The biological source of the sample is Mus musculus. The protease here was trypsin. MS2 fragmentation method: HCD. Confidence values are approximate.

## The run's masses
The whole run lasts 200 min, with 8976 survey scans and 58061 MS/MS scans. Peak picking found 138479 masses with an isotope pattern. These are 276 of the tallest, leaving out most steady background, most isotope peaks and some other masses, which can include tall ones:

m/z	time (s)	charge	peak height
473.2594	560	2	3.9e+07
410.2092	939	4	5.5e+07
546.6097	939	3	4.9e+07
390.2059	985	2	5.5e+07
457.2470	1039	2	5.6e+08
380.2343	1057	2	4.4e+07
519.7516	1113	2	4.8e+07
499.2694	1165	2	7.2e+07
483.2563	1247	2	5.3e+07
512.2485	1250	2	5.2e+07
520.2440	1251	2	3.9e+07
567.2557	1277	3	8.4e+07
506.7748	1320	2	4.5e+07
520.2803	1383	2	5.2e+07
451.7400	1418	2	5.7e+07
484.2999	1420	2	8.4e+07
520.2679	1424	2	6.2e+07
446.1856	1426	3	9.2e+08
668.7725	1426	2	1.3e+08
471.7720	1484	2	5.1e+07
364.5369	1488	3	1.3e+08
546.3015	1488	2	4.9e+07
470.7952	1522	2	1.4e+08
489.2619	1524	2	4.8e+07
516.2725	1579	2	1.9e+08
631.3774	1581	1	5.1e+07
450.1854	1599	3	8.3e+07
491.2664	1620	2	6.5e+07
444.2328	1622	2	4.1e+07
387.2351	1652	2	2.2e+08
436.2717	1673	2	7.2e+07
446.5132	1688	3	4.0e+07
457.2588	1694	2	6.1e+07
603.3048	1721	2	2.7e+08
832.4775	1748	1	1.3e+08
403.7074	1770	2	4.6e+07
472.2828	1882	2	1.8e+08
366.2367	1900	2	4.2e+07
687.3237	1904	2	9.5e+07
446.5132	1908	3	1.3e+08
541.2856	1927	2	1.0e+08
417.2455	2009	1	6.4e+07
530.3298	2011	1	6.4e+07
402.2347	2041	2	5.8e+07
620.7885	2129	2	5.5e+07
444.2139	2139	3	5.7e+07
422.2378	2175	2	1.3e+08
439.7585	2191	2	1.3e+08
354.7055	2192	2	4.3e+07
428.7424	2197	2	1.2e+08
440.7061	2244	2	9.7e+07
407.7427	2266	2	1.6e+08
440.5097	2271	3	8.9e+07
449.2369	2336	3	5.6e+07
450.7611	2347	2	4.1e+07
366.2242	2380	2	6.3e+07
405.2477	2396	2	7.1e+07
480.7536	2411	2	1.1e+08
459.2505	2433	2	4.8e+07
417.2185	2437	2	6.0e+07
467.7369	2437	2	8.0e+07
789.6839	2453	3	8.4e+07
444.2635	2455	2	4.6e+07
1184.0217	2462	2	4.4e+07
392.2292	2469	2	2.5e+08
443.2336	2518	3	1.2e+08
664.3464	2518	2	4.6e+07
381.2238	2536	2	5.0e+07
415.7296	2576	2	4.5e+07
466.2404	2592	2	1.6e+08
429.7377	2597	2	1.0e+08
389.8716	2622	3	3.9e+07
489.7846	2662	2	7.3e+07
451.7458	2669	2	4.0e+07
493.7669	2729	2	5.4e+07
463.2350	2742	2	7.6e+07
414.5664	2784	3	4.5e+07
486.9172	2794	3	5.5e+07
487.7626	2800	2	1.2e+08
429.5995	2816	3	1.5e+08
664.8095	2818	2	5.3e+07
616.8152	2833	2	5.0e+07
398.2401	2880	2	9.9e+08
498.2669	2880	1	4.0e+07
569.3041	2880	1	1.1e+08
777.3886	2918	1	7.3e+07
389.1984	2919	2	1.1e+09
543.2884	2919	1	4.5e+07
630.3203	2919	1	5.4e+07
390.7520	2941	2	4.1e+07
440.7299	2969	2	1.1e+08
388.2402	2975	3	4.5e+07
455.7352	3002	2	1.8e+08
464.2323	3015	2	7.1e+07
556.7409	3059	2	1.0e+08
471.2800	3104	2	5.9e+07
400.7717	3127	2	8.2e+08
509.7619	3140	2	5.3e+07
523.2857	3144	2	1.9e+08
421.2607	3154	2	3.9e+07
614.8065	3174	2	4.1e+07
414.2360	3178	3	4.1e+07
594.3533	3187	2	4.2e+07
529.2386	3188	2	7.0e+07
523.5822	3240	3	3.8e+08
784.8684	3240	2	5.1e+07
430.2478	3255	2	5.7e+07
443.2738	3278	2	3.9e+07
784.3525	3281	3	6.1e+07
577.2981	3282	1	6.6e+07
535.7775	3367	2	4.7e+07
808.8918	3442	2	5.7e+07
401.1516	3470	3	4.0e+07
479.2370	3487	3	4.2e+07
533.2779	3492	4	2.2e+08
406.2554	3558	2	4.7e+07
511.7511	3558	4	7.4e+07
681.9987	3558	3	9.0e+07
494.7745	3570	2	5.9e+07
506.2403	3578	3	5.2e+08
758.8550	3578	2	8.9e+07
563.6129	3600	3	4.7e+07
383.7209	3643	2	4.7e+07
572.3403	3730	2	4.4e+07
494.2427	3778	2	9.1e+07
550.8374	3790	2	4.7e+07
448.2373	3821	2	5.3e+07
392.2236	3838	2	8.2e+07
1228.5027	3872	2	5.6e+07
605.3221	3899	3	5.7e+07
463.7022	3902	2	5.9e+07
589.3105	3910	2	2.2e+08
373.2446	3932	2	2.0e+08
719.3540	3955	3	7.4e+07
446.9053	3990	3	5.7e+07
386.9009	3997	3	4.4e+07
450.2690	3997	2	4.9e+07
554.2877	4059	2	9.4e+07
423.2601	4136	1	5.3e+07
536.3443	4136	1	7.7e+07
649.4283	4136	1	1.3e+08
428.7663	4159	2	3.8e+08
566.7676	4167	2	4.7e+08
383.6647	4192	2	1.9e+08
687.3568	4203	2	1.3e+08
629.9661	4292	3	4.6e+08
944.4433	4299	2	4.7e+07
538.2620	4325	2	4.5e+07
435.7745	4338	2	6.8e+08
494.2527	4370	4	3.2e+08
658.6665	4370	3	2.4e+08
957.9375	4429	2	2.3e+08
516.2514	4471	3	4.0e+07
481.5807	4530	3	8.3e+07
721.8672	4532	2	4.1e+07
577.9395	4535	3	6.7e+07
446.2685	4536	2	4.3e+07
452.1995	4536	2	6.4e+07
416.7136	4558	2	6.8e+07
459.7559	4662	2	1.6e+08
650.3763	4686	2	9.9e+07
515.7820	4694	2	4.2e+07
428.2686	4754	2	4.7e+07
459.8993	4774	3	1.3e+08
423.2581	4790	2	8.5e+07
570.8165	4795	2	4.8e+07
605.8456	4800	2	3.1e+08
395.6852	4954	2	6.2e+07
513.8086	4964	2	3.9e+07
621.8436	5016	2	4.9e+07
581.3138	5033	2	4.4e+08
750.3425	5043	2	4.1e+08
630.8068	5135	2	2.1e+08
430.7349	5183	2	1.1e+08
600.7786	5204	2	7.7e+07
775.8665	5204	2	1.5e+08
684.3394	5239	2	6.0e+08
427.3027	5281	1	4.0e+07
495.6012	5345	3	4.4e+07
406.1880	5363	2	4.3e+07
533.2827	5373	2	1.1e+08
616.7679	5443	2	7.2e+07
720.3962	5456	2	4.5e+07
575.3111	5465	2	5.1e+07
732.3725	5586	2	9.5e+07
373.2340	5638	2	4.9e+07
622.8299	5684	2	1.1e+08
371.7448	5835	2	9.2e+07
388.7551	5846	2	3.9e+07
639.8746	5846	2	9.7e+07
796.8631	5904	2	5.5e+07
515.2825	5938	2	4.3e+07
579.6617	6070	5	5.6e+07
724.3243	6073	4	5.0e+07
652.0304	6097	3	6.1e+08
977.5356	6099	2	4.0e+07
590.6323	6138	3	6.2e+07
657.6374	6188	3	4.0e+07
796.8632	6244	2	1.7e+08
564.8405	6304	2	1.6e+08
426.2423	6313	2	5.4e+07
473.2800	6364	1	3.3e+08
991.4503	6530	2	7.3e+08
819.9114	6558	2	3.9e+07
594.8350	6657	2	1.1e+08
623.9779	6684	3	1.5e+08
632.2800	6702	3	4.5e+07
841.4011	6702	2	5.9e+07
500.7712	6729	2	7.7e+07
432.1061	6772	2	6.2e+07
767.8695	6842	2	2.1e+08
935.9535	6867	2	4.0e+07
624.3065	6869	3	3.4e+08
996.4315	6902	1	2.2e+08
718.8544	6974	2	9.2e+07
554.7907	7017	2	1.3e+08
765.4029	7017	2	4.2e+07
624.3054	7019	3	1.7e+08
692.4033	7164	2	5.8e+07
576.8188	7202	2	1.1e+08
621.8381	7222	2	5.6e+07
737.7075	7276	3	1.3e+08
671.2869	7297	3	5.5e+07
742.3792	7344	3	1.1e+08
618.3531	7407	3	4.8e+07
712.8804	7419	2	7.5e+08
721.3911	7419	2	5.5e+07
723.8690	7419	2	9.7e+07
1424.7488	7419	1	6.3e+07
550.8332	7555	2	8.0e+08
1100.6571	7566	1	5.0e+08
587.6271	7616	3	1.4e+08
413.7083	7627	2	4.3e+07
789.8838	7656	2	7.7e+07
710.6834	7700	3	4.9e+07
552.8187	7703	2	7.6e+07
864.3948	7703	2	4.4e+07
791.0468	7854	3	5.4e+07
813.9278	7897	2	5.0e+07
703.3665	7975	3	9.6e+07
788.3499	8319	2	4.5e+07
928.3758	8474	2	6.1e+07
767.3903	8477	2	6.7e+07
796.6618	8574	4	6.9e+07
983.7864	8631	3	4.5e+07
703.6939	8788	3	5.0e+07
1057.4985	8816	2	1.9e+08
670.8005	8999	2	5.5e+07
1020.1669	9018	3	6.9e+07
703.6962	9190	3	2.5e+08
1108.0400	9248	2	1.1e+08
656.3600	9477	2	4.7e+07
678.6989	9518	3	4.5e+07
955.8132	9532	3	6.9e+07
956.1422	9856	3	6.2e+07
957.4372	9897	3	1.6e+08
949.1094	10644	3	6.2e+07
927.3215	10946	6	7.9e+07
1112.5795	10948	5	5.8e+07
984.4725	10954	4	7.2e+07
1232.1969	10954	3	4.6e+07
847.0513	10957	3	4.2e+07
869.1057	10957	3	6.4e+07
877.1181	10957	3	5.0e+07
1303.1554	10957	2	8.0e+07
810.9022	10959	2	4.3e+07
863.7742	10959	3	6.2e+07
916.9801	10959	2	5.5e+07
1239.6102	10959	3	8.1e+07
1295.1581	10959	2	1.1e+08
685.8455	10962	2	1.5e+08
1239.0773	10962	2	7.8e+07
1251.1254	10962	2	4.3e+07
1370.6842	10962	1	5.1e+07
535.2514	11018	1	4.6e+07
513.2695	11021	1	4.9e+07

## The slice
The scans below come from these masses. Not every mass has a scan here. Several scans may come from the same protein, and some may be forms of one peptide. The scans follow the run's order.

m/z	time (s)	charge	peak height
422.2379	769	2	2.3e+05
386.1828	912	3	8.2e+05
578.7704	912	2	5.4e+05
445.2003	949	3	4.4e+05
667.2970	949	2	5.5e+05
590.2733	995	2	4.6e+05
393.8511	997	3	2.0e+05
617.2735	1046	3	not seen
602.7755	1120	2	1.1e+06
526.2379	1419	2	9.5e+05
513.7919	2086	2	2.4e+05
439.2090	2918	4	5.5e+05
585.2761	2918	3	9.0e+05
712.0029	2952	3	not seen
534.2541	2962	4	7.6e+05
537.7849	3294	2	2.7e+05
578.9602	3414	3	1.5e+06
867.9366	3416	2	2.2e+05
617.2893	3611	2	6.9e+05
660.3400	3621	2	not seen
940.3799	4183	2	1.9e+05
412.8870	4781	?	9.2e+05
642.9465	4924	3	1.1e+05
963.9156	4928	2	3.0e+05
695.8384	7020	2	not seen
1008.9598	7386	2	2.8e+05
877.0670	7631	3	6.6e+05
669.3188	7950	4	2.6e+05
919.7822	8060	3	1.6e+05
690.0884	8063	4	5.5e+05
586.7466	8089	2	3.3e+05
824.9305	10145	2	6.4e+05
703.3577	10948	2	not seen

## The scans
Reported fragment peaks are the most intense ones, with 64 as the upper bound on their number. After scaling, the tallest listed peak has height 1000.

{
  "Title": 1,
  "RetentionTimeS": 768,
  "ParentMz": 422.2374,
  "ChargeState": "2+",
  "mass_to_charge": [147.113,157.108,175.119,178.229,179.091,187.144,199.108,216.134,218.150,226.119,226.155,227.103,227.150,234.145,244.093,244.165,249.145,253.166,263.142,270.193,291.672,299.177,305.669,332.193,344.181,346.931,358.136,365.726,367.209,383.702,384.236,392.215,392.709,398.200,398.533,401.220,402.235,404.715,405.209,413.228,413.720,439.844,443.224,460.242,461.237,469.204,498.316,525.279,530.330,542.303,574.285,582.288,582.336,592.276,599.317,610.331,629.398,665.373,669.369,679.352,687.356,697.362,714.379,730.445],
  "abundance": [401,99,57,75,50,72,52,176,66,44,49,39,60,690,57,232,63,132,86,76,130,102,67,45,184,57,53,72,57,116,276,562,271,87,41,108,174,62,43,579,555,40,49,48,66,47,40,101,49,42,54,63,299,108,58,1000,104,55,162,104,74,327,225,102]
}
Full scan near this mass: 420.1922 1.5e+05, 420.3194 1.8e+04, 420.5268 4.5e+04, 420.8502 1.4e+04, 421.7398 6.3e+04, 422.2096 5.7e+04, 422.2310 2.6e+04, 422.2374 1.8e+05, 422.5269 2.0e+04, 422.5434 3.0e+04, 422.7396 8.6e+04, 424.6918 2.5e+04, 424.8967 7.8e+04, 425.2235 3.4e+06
Fragment assignments:
610.331  b5
234.145  y2
147.113  y1
697.362  b6
582.336  a5
384.236  b3
216.134  y2-H2O
669.369  a6
253.166  b2-NH3
679.352  b6-H2O
270.193  b2
305.669  b5++
367.209  b3-NH3
574.285  y5
199.108  int PE-CO
460.242  y4
227.103  int PE
Peptide: LRNPESK (85%)
From: Bromodomain PHD finger transcription factor (Bptf, A2A654)
Probably co-isolated: KRQEMMENAK (3+), giving y2 218.150, y3 332.193, y4 461.237, b4 542.303, y5 592.276

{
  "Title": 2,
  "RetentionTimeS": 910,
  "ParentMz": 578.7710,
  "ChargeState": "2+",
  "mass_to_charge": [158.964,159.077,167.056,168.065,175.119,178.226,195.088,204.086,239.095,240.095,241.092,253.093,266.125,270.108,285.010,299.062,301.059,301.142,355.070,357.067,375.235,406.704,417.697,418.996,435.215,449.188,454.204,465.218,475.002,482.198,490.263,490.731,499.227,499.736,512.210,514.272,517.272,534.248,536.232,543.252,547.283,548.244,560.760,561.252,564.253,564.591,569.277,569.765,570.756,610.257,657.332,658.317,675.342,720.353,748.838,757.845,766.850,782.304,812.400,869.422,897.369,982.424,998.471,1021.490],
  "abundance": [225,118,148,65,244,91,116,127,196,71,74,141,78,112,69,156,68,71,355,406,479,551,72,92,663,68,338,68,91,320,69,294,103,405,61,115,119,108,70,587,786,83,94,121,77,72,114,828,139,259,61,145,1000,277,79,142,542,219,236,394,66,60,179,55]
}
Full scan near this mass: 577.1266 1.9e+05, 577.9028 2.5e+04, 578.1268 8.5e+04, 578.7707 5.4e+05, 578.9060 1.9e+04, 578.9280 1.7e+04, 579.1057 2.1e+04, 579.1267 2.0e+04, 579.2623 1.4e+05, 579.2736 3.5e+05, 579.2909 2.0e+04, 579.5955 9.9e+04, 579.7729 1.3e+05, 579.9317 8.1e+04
Fragment assignments:
675.342  y6
569.765  precursor-H2O++
547.283  y5
435.215  y8++
543.252  y10++
406.704  y7++
375.235  y3
499.736  y9++
869.422  y8
454.204  a5
482.198  b5
490.731  y9-H2O++
610.257  b6
175.119  y1
812.400  y7
782.304  b8
998.471  y9
658.317  y6-NH3
159.077  b2
195.088  int GH
270.108  b3-H2O
534.248  y10-H2O++
266.125  int HQ
490.263  y4
657.332  y6-H2O
982.424  b10
Peptide: ASEGHQGDSLR (99%)
From: Bromodomain PHD finger transcription factor (Bptf, A2A654)

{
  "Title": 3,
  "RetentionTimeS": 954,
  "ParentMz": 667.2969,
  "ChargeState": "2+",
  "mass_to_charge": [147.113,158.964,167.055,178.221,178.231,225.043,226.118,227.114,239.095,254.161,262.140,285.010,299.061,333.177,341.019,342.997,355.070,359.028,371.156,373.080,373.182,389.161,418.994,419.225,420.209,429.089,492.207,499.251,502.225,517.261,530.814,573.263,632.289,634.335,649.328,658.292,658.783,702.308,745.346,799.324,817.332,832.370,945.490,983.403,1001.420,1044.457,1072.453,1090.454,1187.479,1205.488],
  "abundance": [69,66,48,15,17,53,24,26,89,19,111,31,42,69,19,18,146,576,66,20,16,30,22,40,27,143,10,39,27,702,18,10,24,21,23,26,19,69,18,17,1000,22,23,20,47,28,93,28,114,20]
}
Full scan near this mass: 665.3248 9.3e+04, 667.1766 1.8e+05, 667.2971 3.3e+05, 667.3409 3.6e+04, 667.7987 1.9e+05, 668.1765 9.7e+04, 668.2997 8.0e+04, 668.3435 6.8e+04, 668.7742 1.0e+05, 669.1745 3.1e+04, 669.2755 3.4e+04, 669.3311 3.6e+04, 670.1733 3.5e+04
Fragment assignments:
817.332  b7
517.261  y5
1187.479  b11
262.140  y2
1072.453  b10
147.113  y1
702.308  b6
333.177  y3
371.156  int DPSA
1001.420  b9
499.251  y5-H2O
1044.457  a10
1090.454  y10
502.225  b4
420.209  y4
658.292  precursor-H2O++
227.114  b2-NH3
632.289  y6
832.370  y8
983.403  b9-H2O
658.783  precursor-NH3++
799.324  b7-H2O
373.182  b3
573.263  b5
492.207  b9-H2O++
Peptide: SREEAEDPSADK (99%)
From: Bromodomain PHD finger transcription factor (Bptf, A2A654)

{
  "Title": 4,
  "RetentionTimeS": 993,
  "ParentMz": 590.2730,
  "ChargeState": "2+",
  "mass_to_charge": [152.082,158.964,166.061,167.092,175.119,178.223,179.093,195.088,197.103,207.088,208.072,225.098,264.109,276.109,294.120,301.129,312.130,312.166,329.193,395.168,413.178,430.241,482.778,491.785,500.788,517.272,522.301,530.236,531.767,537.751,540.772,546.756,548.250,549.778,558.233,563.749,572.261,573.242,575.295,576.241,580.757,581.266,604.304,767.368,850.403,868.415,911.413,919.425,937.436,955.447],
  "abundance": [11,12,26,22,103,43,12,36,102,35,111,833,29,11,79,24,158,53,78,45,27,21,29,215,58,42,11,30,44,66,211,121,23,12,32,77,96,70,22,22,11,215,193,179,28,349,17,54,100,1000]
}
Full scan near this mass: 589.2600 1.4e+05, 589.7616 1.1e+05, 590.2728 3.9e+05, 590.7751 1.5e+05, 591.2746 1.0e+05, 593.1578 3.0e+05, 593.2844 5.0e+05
Fragment assignments:
955.447  y9
225.098  b2
868.415  y8
581.266  precursor-H2O++
604.304  y6
767.368  y7
312.130  b3
546.756  y10++
175.119  y1
197.103  a2
937.436  y9-H2O
294.120  b3-H2O
329.193  y3
537.751  y10-H2O++
312.166  y3-NH3
395.168  b4-H2O
517.272  y5
207.088  b2-H2O
558.233  b5-H2O
850.403  y8-H2O
413.178  b4
548.250  a5
576.241  b5
430.241  y4
Peptide: SHSTYSSTPGR (99%)
From: Bromodomain PHD finger transcription factor (Bptf, A2A654)

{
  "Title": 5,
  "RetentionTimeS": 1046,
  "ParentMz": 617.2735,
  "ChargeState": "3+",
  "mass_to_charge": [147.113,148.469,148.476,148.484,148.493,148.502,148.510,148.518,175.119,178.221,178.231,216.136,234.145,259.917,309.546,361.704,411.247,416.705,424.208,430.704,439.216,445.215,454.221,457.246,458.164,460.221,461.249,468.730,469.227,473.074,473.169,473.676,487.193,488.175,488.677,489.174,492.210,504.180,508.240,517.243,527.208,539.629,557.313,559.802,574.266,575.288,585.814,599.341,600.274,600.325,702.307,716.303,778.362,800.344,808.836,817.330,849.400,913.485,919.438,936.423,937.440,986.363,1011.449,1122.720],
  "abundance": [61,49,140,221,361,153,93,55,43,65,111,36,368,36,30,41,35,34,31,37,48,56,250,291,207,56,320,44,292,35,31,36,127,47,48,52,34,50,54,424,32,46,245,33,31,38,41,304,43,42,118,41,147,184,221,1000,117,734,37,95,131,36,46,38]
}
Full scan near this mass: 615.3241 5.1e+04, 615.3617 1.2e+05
Compared with scan 3, the neutral mass is about 516.22 Da heavier. The peaks in common include scan 3's b6, b7 and y1. Shifted by that mass: that scan's y2 to 778.362 (y7 here), y3 to 849.400 (y8 here), y4 to 936.423 (y9 here).
Fragment assignments:
817.330  b7
517.243  y10++
234.145  y2
808.836  b15++
778.362  y7
702.307  b6
849.400  y8
936.423  y9
147.113  y1
508.240  y10-H2O++
216.136  y2-H2O
492.210  b9-H2O++
Peptide: SREEAEDPSADKDADSK (90%)
From: Bromodomain PHD finger transcription factor (Bptf, A2A654)

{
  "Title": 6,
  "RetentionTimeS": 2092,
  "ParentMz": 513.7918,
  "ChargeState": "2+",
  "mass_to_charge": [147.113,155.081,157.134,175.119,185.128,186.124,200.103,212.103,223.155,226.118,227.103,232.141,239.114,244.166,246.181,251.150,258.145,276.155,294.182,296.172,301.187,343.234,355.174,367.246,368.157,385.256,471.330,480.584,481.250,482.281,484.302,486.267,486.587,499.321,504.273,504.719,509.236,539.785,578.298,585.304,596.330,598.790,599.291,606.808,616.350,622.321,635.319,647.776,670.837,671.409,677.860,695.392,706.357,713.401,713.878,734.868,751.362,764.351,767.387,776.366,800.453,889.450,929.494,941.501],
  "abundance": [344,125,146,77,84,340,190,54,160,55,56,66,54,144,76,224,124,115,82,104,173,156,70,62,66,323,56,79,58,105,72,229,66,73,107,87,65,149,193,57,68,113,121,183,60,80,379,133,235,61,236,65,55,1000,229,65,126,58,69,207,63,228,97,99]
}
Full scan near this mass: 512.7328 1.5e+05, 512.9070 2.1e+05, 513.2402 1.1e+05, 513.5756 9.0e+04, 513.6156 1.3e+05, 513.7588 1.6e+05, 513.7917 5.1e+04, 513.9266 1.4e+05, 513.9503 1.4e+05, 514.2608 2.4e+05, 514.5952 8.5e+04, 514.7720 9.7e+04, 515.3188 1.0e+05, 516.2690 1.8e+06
Fragment assignments:
713.401  y7
147.113  y1
296.172  b4-H2O
767.387  b9
616.350  y6
Peptide: GAGKPPMGALK (90%)
From: Bromodomain PHD finger transcription factor (Bptf, A2A654)
Probably co-isolated: HLEELEEK (2+), giving b2 251.150, y2 276.155, b4 509.236, b5 622.321, b6 751.362, y6 776.366, y7 889.450

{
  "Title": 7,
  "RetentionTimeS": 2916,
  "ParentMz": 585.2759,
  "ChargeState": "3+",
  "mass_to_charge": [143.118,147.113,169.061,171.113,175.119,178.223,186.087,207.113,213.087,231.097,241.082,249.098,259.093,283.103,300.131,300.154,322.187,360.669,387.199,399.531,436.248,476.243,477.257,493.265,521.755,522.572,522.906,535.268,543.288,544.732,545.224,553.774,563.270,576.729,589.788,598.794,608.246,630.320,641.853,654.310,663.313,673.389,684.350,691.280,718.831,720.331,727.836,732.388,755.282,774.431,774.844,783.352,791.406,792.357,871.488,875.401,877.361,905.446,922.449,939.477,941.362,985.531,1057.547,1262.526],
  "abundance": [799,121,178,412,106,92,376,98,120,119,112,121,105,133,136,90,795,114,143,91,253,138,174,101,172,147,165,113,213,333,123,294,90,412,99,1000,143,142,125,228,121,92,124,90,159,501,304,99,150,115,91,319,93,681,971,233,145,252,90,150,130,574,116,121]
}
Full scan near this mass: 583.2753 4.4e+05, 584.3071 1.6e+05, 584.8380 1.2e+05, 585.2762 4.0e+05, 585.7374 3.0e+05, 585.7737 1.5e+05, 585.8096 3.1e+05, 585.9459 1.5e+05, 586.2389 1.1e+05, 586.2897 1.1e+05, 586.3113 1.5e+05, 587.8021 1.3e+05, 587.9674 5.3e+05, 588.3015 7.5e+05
Fragment assignments:
598.794  y11++
143.118  a2
322.187  y2
792.357  y14++
720.331  y6
171.113  b2
783.352  y14-H2O++
727.836  y13++
905.446  y8
654.310  y12-H2O++
477.257  int PGHGK
521.755  y9++
718.831  y13-H2O++
663.313  y12++
231.097  int EE-CO
360.669  y6++
241.082  int EE-H2O
175.119  y1
259.093  int EE
589.788  y11-H2O++
300.154  b3
Peptide: GLEEEPGHGKPEGDFR (99%)
From: a variant or close relative of Bromodomain PHD finger transcription factor (Bptf, A2A654)

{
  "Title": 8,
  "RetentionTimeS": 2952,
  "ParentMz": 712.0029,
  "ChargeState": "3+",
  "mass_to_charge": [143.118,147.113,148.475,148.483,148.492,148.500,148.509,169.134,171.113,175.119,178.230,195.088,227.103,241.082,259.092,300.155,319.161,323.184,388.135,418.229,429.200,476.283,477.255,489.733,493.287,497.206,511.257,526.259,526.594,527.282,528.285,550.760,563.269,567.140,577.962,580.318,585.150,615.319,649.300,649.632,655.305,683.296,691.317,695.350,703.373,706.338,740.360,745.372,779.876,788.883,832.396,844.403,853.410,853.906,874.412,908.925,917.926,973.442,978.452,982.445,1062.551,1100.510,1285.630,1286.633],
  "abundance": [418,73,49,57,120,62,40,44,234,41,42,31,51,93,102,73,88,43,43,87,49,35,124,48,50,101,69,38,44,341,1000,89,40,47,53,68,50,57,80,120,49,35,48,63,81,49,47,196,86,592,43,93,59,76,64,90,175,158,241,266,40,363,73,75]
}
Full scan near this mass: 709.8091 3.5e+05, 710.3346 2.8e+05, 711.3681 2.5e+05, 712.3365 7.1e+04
Fragment assignments:
788.883  y15++
143.118  a2
1100.510  y10
982.445  y18++
171.113  b2
745.372  y7
917.926  y17++
973.442  y18-H2O++
477.255  int PGHGK
259.092  int EE
241.082  int EE-H2O
844.403  y16-H2O++
908.925  y17-H2O++
550.760  y10++
319.161  y3
418.229  y4
779.876  y15-H2O++
853.906  y16++ iso1
1286.633  y12 iso1
1285.630  y12
147.113  y1
300.155  b3
874.412  y8
853.410  y16++
227.103  int EP
429.200  b4
655.305  y18+++
740.360  y14++
323.184  int HGK
388.135  int EEE
195.088  int GH
Peptide: GLEEEPGHGKPEEPTEVGDK (99%)
From: Bromodomain PHD finger transcription factor (Bptf, A2A654)

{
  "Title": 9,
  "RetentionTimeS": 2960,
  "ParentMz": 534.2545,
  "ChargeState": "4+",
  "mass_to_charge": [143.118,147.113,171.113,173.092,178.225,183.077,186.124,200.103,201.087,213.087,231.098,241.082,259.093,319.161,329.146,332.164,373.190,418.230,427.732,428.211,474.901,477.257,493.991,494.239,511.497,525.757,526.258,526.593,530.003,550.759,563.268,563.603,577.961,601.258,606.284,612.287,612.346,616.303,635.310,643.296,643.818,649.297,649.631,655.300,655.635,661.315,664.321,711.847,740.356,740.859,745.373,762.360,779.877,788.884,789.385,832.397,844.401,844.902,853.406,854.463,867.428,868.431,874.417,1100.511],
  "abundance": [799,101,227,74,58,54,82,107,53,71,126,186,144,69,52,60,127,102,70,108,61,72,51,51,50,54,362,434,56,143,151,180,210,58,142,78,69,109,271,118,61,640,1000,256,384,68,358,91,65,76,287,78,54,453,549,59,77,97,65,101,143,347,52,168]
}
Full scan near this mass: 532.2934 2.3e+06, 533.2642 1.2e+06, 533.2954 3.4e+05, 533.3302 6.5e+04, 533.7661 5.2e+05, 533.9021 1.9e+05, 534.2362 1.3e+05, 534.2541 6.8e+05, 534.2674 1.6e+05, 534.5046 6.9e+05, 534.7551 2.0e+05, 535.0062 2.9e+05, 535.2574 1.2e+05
Same neutral mass as scan 8, at another charge and at about the same time. Recurring here: scan 8's y4, y7, y8, y10, y10++, y14++, y15++ and y16++.
Fragment assignments:
143.118  a2
789.385  y15++ iso1
788.884  y15++
526.593  y15+++ iso1
526.258  y15+++
745.373  y7
655.300  b6
171.113  b2
1100.511  y10
550.759  y10++
373.190  y7++
418.230  y4
147.113  y1
844.902  y16-H2O++ iso1
711.847  y13++
612.287  y17+++
844.401  y16-H2O++
740.859  y14++ iso1
477.257  int PGHGK
319.161  y3
853.406  y16++
740.356  y14++
474.901  y13+++
530.003  precursor-NH3++++
779.877  y15-H2O++
874.417  y8
Peptide: GLEEEPGHGKPEEPTEVGDK (99%)
From: Bromodomain PHD finger transcription factor (Bptf, A2A654)

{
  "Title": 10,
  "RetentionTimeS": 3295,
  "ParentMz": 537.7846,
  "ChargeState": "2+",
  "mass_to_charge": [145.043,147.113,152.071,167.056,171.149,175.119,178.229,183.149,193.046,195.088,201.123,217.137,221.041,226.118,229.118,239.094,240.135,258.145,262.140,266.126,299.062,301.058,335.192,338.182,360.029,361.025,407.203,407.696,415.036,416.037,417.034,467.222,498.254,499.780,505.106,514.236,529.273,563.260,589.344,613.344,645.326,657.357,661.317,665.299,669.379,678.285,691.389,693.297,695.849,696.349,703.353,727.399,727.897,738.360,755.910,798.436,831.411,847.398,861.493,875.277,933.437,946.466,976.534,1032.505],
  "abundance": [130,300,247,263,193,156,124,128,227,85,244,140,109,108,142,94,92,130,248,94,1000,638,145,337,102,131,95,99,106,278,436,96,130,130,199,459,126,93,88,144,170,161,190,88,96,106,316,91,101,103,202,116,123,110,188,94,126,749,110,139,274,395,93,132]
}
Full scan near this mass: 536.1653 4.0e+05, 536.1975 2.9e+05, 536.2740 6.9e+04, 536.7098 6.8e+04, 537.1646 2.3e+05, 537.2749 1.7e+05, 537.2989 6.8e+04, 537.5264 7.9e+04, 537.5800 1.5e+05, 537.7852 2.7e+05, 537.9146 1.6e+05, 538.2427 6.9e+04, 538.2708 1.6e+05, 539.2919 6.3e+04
Fragment assignments:
847.398  y6
946.466  y7
147.113  y1
661.317  y5
335.192  y3
498.254  y4
529.273  precursor-NH3++
Peptide: KVWYYSTK (99%)
From: Bromodomain PHD finger transcription factor (Bptf, A2A654)

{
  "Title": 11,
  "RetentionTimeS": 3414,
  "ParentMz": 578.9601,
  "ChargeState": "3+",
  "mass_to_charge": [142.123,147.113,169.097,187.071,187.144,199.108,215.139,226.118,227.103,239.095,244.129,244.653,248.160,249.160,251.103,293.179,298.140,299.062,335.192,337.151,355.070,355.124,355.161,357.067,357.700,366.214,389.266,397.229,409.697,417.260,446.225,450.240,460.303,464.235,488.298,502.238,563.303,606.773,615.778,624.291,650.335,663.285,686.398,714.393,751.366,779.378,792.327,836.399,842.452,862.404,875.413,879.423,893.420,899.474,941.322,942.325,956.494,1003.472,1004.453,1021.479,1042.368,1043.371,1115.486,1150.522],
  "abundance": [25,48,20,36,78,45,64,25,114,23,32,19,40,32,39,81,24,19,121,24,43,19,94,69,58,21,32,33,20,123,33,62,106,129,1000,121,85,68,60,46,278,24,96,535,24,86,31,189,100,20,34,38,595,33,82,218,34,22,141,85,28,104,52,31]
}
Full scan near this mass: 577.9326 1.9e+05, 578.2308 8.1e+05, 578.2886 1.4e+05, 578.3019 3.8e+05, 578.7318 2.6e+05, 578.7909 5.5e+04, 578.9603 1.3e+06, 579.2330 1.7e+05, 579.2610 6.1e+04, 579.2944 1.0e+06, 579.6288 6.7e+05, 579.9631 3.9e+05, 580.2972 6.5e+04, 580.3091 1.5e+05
Fragment assignments:
488.298  b4
893.420  y9
714.393  b6
650.335  y6
836.399  y8
1004.453  y10-NH3
464.235  y4
417.260  b3
502.238  y10-H2O++
335.192  y3
227.103  int PE
460.303  a4
842.452  b7
686.398  a6
355.161  int PEQ
779.378  y7
563.303  y5
1021.479  y10
293.179  b5++
450.240  b8++
615.778  y12-NH3++
357.700  b6++
147.113  y1
624.291  y12++
199.108  int PE-CO
248.160  y2
187.071  int GE
875.413  y9-H2O
956.494  b9
899.474  b8
446.225  y4-H2O
389.266  a3
1150.522  y11
337.151  int PEQ-H2O
298.140  int APE
1003.472  y10-H2O
169.097  int AP
409.697  y8-H2O++
244.653  b4++
Peptide: RFIAPEQGGESVESTK (99%)
From: Bromodomain PHD finger transcription factor (Bptf, A2A654)
Probably co-isolated: LTC[Methylthio]EEEEEK (2+), giving b2 215.139, y5 663.285, y6 792.327, y7 941.322, y8 1042.368

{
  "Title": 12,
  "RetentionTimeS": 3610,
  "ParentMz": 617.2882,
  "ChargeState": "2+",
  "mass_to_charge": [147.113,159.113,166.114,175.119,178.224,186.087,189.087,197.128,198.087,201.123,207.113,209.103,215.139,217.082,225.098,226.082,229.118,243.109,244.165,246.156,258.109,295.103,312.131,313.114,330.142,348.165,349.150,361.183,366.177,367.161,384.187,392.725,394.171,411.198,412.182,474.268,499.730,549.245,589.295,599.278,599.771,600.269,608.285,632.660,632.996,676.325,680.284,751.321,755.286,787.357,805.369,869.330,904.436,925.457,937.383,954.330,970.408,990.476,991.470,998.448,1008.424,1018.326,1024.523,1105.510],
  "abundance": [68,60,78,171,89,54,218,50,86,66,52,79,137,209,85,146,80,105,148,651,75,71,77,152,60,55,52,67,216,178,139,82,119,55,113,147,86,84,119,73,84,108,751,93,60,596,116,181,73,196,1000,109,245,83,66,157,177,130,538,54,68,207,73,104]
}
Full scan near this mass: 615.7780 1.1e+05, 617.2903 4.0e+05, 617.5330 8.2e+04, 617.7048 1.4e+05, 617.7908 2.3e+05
Fragment assignments:
805.369  y7
608.285  precursor-H2O++
246.156  y2
676.325  y6
991.470  y9
904.436  y8
189.087  int ES-CO
217.082  int ES
787.357  y7-H2O
970.408  b9-H2O
175.119  y1
313.114  b3-NH3
474.268  y4
226.082  b2-NH3
589.295  y5
412.182  b4-NH3
243.109  b2
1105.510  y10
225.098  b2-H2O
229.118  int VE
312.131  b3-H2O
361.183  y3
201.123  int VE-CO
330.142  b3
411.198  b4-H2O
Peptide: QNSVESDLDAR (99%)
From: Bromodomain PHD finger transcription factor (Bptf, A2A654)

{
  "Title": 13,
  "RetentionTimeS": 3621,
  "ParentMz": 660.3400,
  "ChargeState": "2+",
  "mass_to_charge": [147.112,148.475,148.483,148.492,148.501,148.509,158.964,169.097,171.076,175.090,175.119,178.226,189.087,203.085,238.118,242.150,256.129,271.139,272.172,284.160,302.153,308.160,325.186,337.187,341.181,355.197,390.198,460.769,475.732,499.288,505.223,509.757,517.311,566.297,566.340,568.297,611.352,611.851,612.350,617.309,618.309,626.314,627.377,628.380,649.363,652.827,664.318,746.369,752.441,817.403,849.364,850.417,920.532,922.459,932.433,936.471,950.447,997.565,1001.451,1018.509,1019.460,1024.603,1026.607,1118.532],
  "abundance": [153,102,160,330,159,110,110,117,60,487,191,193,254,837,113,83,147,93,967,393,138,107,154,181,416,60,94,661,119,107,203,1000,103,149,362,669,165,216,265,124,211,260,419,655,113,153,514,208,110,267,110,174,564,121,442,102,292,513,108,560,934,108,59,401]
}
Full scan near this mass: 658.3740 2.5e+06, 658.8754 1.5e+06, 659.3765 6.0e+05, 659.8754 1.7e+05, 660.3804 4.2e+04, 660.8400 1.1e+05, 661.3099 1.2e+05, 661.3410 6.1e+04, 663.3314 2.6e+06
Fragment assignments:
509.757  y9++
272.172  y2
460.769  y9-H3PO4++
920.532  y9-H3PO4
1018.509  y9
664.318  y5
284.160  b3-H2O
566.340  y5-H3PO4
612.350  precursor-H3PO4++ iso2
189.087  b2
611.851  precursor-H3PO4++ iso1
175.119  y1
850.417  y7
611.352  precursor-H3PO4++
566.297  y10++
256.129  int PAS
238.118  int PAS-H2O
752.441  y7-H3PO4
517.311  y10-H3PO4++
355.197  int PASV
171.076  b2-H2O
Peptide: STLPASVPKS[Phospho]PR (98%)
From: Bromodomain PHD finger transcription factor (Bptf, A2A654)

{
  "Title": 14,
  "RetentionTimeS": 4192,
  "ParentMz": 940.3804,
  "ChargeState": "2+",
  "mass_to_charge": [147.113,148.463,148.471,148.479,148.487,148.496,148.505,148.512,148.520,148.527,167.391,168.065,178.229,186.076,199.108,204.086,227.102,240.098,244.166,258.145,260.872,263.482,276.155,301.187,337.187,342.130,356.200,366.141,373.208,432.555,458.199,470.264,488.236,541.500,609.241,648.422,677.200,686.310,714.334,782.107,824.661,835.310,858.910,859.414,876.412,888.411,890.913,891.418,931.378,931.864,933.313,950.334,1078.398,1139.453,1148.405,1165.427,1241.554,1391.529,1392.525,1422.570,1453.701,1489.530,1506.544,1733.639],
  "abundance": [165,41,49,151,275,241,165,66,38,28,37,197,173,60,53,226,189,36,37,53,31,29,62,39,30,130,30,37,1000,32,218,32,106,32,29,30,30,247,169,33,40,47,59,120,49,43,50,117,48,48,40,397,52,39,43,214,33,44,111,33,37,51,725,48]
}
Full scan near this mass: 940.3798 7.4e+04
Fragment assignments:
373.208  y3
1506.544  b13
950.334  b8
686.310  b6
458.199  b4
1165.427  b10
227.102  int PE
714.334  y6
147.113  y1
342.130  int PED
1392.525  b12 iso1
488.236  y4
276.155  y2
258.145  y2-H2O
199.108  int PE-CO
1078.398  b9
1489.530  b13-NH3
931.378  precursor-NH3++
835.310  b7
1391.529  b12
1148.405  b10-NH3
933.313  b8-NH3
Peptide: RGEDIDC[Methylthio]DQSPEDPEK selected as M+1 (99%)
From: Bromodomain PHD finger transcription factor (Bptf, A2A654)

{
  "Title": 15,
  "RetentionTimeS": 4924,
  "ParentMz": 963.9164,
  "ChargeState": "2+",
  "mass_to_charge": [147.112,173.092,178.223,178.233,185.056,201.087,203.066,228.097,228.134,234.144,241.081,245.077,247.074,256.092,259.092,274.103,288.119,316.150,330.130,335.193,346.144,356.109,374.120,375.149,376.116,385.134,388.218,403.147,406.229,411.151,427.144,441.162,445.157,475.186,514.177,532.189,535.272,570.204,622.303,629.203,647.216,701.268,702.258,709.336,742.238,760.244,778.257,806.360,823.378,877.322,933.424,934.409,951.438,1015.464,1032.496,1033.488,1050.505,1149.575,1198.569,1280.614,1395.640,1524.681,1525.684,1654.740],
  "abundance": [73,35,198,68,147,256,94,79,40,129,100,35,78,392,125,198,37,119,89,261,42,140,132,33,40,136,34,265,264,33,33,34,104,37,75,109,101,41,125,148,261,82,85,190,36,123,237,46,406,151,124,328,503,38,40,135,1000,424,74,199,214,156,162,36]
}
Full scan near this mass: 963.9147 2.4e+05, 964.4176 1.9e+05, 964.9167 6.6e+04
Fragment assignments:
1050.505  y10
951.438  y9
1149.575  y11
823.378  y8
256.092  b3-H2O
934.409  y9-NH3
403.147  b4
406.229  y4
647.216  b6
335.193  y3
201.087  int AE
778.257  b7
1395.640  y13
1280.614  y12
274.103  b3
709.336  y7
1525.684  y14 iso1
1524.681  y14
877.322  b8
629.203  b6-H2O
185.056  b2-H2O
356.109  int EED-H2O
385.134  b4-H2O
374.120  int EED
234.144  y2
259.092  int EE
622.303  y6
933.424  y9-H2O
760.244  b7-H2O
532.189  b5
445.157  int AEED
535.272  y5
241.081  int EE-H2O
203.066  b2
330.130  int AEE
247.074  int DM
514.177  b5-H2O
147.112  y1
806.360  y8-NH3
346.144  int DMV
376.116  int EDM
1032.496  y10-H2O
228.134  int VQ
288.119  int SAE
475.186  int EDMV
173.092  int AT
245.077  int ED
388.218  y4-H2O
375.149  a4
Peptide: DSAEEDMVVQNSSEATSK (99%)
From: Bromodomain PHD finger transcription factor (Bptf, A2A654)

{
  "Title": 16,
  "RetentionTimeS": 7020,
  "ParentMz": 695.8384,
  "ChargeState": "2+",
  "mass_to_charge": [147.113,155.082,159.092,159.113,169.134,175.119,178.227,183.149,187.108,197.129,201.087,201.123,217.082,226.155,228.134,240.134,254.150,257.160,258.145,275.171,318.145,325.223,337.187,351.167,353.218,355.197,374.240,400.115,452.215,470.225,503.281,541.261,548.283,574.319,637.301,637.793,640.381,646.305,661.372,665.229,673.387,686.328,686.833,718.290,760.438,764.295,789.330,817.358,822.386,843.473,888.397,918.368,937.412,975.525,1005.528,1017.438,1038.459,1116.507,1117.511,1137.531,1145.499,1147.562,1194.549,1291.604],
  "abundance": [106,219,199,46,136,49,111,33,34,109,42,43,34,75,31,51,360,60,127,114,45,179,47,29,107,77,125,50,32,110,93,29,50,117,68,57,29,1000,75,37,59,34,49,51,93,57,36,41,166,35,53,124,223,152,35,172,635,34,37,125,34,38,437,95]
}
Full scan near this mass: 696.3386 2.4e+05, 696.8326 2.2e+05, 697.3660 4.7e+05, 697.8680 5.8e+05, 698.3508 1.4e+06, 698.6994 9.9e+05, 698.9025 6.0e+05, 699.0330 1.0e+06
Fragment assignments:
646.305  y12++
1038.459  y9
1194.549  y11
254.150  b3
937.412  y8
155.082  int PG
325.223  a4
1017.438  b10
822.386  y7
169.134  a2
258.145  y2-NH3
374.240  y3
1137.531  y10
574.319  y5
275.171  y2
470.225  int PGVTD
197.129  b2
353.218  b4
147.113  y1
1291.604  y12
503.281  y4
355.197  int PGVT
226.155  a3
637.301  y12-H2O++
257.160  y2-H2O
673.387  y6
637.793  y12-NH3++
888.397  b9
718.290  b7
686.833  precursor-H2O++
201.123  int VT
201.087  int AE
817.358  b8
1117.511  b11 iso1
1116.507  b11
217.082  int TD
228.134  int VQ
Peptide: VPGVTDC[Methylthio]VAEVQK (99%)
From: Bromodomain PHD finger transcription factor (Bptf, A2A654)

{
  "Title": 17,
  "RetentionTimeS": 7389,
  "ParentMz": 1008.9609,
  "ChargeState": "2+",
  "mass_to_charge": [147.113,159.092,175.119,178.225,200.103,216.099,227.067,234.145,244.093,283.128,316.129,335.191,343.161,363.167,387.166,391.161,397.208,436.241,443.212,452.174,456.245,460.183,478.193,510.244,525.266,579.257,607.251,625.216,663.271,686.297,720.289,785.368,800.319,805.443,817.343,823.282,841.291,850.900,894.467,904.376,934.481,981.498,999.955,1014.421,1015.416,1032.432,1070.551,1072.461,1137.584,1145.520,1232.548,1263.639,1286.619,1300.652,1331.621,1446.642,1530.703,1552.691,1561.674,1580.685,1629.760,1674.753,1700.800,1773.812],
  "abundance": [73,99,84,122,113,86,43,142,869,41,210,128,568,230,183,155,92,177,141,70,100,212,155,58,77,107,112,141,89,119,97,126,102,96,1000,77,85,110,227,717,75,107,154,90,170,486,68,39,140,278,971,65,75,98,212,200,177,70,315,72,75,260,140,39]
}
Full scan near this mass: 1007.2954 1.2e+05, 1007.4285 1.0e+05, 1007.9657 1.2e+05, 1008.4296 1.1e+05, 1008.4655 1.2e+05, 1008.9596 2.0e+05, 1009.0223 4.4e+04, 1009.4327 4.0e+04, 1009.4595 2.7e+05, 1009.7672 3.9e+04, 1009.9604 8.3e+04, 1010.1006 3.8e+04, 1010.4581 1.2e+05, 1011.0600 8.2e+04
Fragment assignments:
817.343  y7
1232.548  y11
244.093  b2
904.376  y8
343.161  b3
1032.432  y9
1561.674  y14
1145.520  y10
1674.753  y15
1331.621  y12
1446.642  y13
1015.416  y9-NH3
999.955  precursor-H2O++
443.212  int VLDD
785.368  b7
686.297  b6
800.319  y7-NH3
456.245  b4
720.289  y6
1014.421  y9-H2O
663.271  y5
216.099  a2
175.119  y1
452.174  y3
227.067  b2-NH3
1773.812  y16
Peptide: DQVLDDVSIQSPGPNC[Methylthio]QR (99%)
From: Bromodomain PHD finger transcription factor (Bptf, A2A654)
Probably co-isolated: AQIAGYLYGVSPPDNPQVK (2+), giving y1 147.113, b2 200.103, y8 894.467, y9 981.498, y11 1137.584, y12 1300.652

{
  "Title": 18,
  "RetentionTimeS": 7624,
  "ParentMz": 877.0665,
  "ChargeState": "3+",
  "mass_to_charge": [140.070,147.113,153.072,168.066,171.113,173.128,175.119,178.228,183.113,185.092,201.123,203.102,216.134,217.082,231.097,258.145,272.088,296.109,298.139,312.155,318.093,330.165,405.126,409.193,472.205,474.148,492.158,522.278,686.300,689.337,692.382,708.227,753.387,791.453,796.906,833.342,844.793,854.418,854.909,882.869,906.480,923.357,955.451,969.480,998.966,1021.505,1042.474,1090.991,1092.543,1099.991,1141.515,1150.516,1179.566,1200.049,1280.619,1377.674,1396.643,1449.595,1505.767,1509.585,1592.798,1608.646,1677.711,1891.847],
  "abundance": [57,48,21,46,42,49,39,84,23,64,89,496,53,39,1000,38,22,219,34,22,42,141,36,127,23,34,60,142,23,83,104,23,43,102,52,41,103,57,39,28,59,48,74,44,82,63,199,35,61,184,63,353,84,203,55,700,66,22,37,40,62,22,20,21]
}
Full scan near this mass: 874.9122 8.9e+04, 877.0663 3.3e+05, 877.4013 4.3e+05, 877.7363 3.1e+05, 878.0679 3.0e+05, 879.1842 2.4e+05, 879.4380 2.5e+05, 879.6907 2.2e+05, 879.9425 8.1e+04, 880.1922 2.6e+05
Fragment assignments:
231.097  b2
1377.674  y13
203.102  a2
1150.516  y22++
296.109  y2
1200.049  y23++
1042.474  y20++
1099.991  y21++
522.278  y4
330.165  b3
409.193  y3
692.382  y6
791.453  y7
201.123  int VT
1179.566  y11
689.337  y13++
998.966  y19++
955.451  y18++
1141.515  y22-H2O++
1021.505  y9
1592.798  y15
1092.543  y10
906.480  y8
854.418  y16++
1280.619  y12
216.134  int SK
796.906  y15++
173.128  int VT-CO
147.113  y1
753.387  y14++
171.113  int GI
318.093  int SDD
217.082  int TD
1505.767  y14
405.126  int SSDD
1090.991  y21-H2O++
183.113  int VT-H2O
472.205  int PTSAD
312.155  b3-H2O
Peptide: TEVTDSSSDDSKPTSADDVGILIC[Methylthio]K (99%)
From: Bromodomain PHD finger transcription factor (Bptf, A2A654)

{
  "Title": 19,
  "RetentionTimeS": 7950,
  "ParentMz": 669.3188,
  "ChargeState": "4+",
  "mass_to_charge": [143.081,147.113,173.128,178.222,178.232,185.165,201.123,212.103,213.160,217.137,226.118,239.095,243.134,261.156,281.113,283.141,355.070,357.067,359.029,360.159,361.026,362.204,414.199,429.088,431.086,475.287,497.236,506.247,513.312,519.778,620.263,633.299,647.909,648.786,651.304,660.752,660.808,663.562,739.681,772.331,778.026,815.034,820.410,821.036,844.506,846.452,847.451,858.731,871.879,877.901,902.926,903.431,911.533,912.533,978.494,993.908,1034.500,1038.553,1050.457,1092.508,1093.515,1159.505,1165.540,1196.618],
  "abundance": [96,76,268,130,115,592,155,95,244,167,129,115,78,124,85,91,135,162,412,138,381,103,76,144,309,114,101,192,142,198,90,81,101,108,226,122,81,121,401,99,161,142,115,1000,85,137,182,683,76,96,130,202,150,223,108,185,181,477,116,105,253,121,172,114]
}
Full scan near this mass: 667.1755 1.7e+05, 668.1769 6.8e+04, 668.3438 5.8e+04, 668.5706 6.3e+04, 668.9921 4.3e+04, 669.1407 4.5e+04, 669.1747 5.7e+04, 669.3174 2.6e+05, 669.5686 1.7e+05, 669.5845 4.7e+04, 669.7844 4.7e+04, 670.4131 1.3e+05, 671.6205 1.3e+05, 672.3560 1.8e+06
Fragment assignments:
821.036  y20+++
858.731  y21+++
185.165  a2
739.681  y18+++
213.160  b2
1034.500  y9
1165.540  y10
778.026  y19+++
261.156  y2
820.410  y7
475.287  y4
362.204  y3
877.901  b14++
147.113  y1
Peptide: VLEDIREEMQQHMDVTEDLTNK selected as M+1 (99%)
From: Bromodomain PHD finger transcription factor (Bptf, A2A654)

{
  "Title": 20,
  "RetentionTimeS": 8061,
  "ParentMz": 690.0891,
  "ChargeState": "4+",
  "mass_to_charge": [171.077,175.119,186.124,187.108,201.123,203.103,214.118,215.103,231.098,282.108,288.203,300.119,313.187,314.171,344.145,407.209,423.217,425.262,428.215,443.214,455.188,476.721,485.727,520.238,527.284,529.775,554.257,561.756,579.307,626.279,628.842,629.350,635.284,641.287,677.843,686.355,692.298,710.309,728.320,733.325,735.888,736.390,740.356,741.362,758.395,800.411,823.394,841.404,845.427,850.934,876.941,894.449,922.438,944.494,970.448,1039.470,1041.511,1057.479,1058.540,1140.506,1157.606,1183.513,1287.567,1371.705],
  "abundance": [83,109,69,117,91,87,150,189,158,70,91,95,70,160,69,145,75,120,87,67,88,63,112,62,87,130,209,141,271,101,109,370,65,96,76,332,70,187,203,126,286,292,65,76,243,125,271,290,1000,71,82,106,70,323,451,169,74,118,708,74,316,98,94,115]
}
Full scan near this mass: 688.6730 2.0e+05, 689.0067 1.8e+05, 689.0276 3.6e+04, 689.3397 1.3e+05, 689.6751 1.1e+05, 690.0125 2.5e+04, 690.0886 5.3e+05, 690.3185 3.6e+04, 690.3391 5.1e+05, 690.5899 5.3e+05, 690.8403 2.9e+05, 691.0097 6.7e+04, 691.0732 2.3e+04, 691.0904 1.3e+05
Fragment assignments:
845.427  y7
1058.540  y9
970.448  b9
629.350  y5
686.355  y12++
944.494  y8
1157.606  y10
736.390  y13++ iso1
841.404  b8
735.888  y13++
579.307  y10++
823.394  b8-H2O
758.395  y6
554.257  b5
728.320  b7
215.103  int VD
710.309  b7-H2O
1039.470  b10-H2O
314.171  int VDV
231.098  b2
214.118  int VN
529.775  y9++
800.411  y14++
425.262  y3
1057.479  b10
187.108  int VS
1371.705  y12
485.727  b9++
175.119  y1
628.842  y11++
894.449  y16++
641.287  b6
300.119  b3-H2O
1287.567  b12
201.123  int SL
288.203  y2
455.188  b4
428.215  int DVVN
203.103  a2
677.843  y12-NH3++
741.362  y6-NH3
423.217  y7++
1140.506  b11-H2O
1041.511  y9-NH3
850.934  y15++
313.187  int VVN
186.124  int VN-CO
344.145  int EVD
443.214  int EVDV
635.284  b12-H2O++
476.721  b9-H2O++
520.238  b10-H2O++
Peptide: TESHVSSLESTEVDVVNVSEGFHLR (99%)
From: Bromodomain PHD finger transcription factor (Bptf, A2A654)

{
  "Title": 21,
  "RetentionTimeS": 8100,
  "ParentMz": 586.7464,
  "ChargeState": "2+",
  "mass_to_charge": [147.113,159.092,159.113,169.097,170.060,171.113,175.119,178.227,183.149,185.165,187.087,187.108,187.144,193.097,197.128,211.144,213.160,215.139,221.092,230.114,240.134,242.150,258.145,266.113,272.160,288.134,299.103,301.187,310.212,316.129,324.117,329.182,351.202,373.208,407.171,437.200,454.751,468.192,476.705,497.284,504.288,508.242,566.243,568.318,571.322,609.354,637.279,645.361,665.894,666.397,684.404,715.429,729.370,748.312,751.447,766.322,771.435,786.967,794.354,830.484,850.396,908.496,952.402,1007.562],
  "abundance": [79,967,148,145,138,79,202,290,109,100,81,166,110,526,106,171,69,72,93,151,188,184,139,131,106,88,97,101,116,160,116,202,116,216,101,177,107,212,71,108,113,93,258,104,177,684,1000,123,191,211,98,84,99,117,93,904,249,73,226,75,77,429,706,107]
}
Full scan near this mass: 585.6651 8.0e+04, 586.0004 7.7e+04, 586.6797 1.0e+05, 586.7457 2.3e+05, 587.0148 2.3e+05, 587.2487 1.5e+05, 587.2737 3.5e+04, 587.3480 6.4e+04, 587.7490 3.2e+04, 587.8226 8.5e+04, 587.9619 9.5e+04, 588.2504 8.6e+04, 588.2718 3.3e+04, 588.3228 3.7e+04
Fragment assignments:
637.279  y5
159.092  imm(W)
766.322  y6
952.402  y7
193.097  a2
566.243  y4
468.192  y7-NH3++
175.119  y1
437.200  y3
316.129  int WE
748.312  y6-H2O
324.117  y2
407.171  b3
221.092  b2
288.134  int WE-CO
476.705  y7++
Peptide: GYWEAELC[Methylthio]R (99%)
From: Bromodomain PHD finger transcription factor (Bptf, A2A654)

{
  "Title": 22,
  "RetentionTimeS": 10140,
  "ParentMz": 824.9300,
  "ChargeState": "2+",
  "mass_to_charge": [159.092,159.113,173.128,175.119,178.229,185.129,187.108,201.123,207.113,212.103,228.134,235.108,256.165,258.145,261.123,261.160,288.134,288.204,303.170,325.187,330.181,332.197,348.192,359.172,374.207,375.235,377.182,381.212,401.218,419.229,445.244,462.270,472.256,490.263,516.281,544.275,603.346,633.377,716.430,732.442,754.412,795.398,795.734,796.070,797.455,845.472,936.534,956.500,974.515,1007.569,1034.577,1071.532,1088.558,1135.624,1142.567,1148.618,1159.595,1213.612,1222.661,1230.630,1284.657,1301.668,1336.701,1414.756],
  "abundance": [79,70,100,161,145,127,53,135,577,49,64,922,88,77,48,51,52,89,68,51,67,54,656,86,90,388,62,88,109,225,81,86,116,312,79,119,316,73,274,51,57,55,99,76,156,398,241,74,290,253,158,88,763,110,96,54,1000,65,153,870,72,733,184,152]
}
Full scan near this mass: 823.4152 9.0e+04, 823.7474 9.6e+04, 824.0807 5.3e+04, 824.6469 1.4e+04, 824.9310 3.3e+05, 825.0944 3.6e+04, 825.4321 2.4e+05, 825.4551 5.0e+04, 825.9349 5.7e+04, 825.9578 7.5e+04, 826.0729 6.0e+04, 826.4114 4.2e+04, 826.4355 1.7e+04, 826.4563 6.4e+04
Fragment assignments:
1159.595  b11
235.108  b2
1230.630  y11
1088.558  y9
1301.668  y12
348.192  b3
207.113  a2
845.472  y7
375.235  y3
603.346  y5
490.263  b5
974.515  y8
716.430  y6
419.229  b4
175.119  y1
1414.756  y13
201.123  int SL
185.129  int LA
472.256  b5-H2O
401.218  b4-H2O
173.128  int SL-CO
1142.567  b11-NH3
288.204  y2
256.165  int LAA
1071.532  y9-NH3
462.270  a5
956.500  y8-H2O
330.181  b3-H2O
1213.612  y11-NH3
332.197  int FLA
261.160  int FL
Peptide: SFLAAANEEILDSLR (99%)
From: Bromodomain PHD finger transcription factor (Bptf, A2A654)

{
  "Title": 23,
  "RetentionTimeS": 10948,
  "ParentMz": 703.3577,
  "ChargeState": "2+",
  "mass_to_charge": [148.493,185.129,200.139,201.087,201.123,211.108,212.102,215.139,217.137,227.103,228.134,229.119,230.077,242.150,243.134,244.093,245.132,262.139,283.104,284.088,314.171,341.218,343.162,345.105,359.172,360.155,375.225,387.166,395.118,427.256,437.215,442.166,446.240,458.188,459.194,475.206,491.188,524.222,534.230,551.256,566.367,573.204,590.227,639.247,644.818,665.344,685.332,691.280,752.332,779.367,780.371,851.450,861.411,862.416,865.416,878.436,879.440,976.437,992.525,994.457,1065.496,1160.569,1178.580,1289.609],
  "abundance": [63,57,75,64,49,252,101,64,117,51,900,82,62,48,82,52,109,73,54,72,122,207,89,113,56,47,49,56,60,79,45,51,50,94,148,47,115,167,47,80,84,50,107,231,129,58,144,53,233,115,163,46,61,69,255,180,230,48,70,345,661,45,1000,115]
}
Fragment assignments:
1178.580  y10
228.134  b2
1065.496  y9
994.457  y8
865.416  y7
211.108  b2-NH3
752.332  y6
639.247  y5
341.218  b3
524.222  y4
644.818  y11-H2O++
314.171  int LAE
1289.609  y11-NH3
229.119  int ID
243.134  int EL
427.256  int LAEL
200.139  a2
262.139  y2
201.087  int AE
215.139  int EL-CO
185.129  int LA
201.123  int ID-CO
375.225  y3
242.150  int QL
1160.569  y10-H2O
Peptide: VQLAELIDC[Methylthio]LDK (99%)
From: Bromodomain PHD finger transcription factor (Bptf, A2A654)

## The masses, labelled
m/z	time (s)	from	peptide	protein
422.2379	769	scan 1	LRNPESK	Bptf
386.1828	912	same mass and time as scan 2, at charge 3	ASEGHQGDSLR	Bptf
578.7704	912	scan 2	ASEGHQGDSLR	Bptf
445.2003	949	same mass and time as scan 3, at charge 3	SREEAEDPSADK	Bptf
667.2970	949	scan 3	SREEAEDPSADK	Bptf
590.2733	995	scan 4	SHSTYSSTPGR	Bptf
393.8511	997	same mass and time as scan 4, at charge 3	SHSTYSSTPGR	Bptf
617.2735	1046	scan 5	SREEAEDPSADKDADSK	Bptf
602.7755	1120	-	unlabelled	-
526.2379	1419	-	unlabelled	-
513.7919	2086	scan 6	GAGKPPMGALK	Bptf
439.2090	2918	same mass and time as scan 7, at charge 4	GLEEEPGHGKPEGDFR	a variant or close relative of Bptf
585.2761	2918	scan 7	GLEEEPGHGKPEGDFR	a variant or close relative of Bptf
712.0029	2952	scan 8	GLEEEPGHGKPEEPTEVGDK	Bptf
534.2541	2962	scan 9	GLEEEPGHGKPEEPTEVGDK	Bptf
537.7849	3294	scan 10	KVWYYSTK	Bptf
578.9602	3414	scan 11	RFIAPEQGGESVESTK	Bptf
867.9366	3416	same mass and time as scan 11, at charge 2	RFIAPEQGGESVESTK	Bptf
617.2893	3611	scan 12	QNSVESDLDAR	Bptf
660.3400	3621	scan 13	STLPASVPKS[Phospho]PR	Bptf
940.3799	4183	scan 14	RGEDIDC[Methylthio]DQSPEDPEK selected as M+1	Bptf
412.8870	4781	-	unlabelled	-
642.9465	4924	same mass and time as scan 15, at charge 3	DSAEEDMVVQNSSEATSK	Bptf
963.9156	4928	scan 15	DSAEEDMVVQNSSEATSK	Bptf
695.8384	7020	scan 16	VPGVTDC[Methylthio]VAEVQK	Bptf
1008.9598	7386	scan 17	DQVLDDVSIQSPGPNC[Methylthio]QR	Bptf
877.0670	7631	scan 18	TEVTDSSSDDSKPTSADDVGILIC[Methylthio]K	Bptf
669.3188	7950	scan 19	VLEDIREEMQQHMDVTEDLTNK selected as M+1	Bptf
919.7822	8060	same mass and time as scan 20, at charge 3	TESHVSSLESTEVDVVNVSEGFHLR	Bptf
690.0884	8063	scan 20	TESHVSSLESTEVDVVNVSEGFHLR	Bptf
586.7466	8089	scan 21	GYWEAELC[Methylthio]R	Bptf
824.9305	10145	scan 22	SFLAAANEEILDSLR	Bptf
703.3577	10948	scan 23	VQLAELIDC[Methylthio]LDK	Bptf

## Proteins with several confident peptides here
- Scans 1, 2, 3, 4, 5, 6, 7, 8, 9, 10, 11, 12, 13, 14, 15, 16, 17, 18, 19, 20, 21, 22 and 23: 22 peptides of Bromodomain PHD finger transcription factor (Bptf, A2A654) or of its close relatives.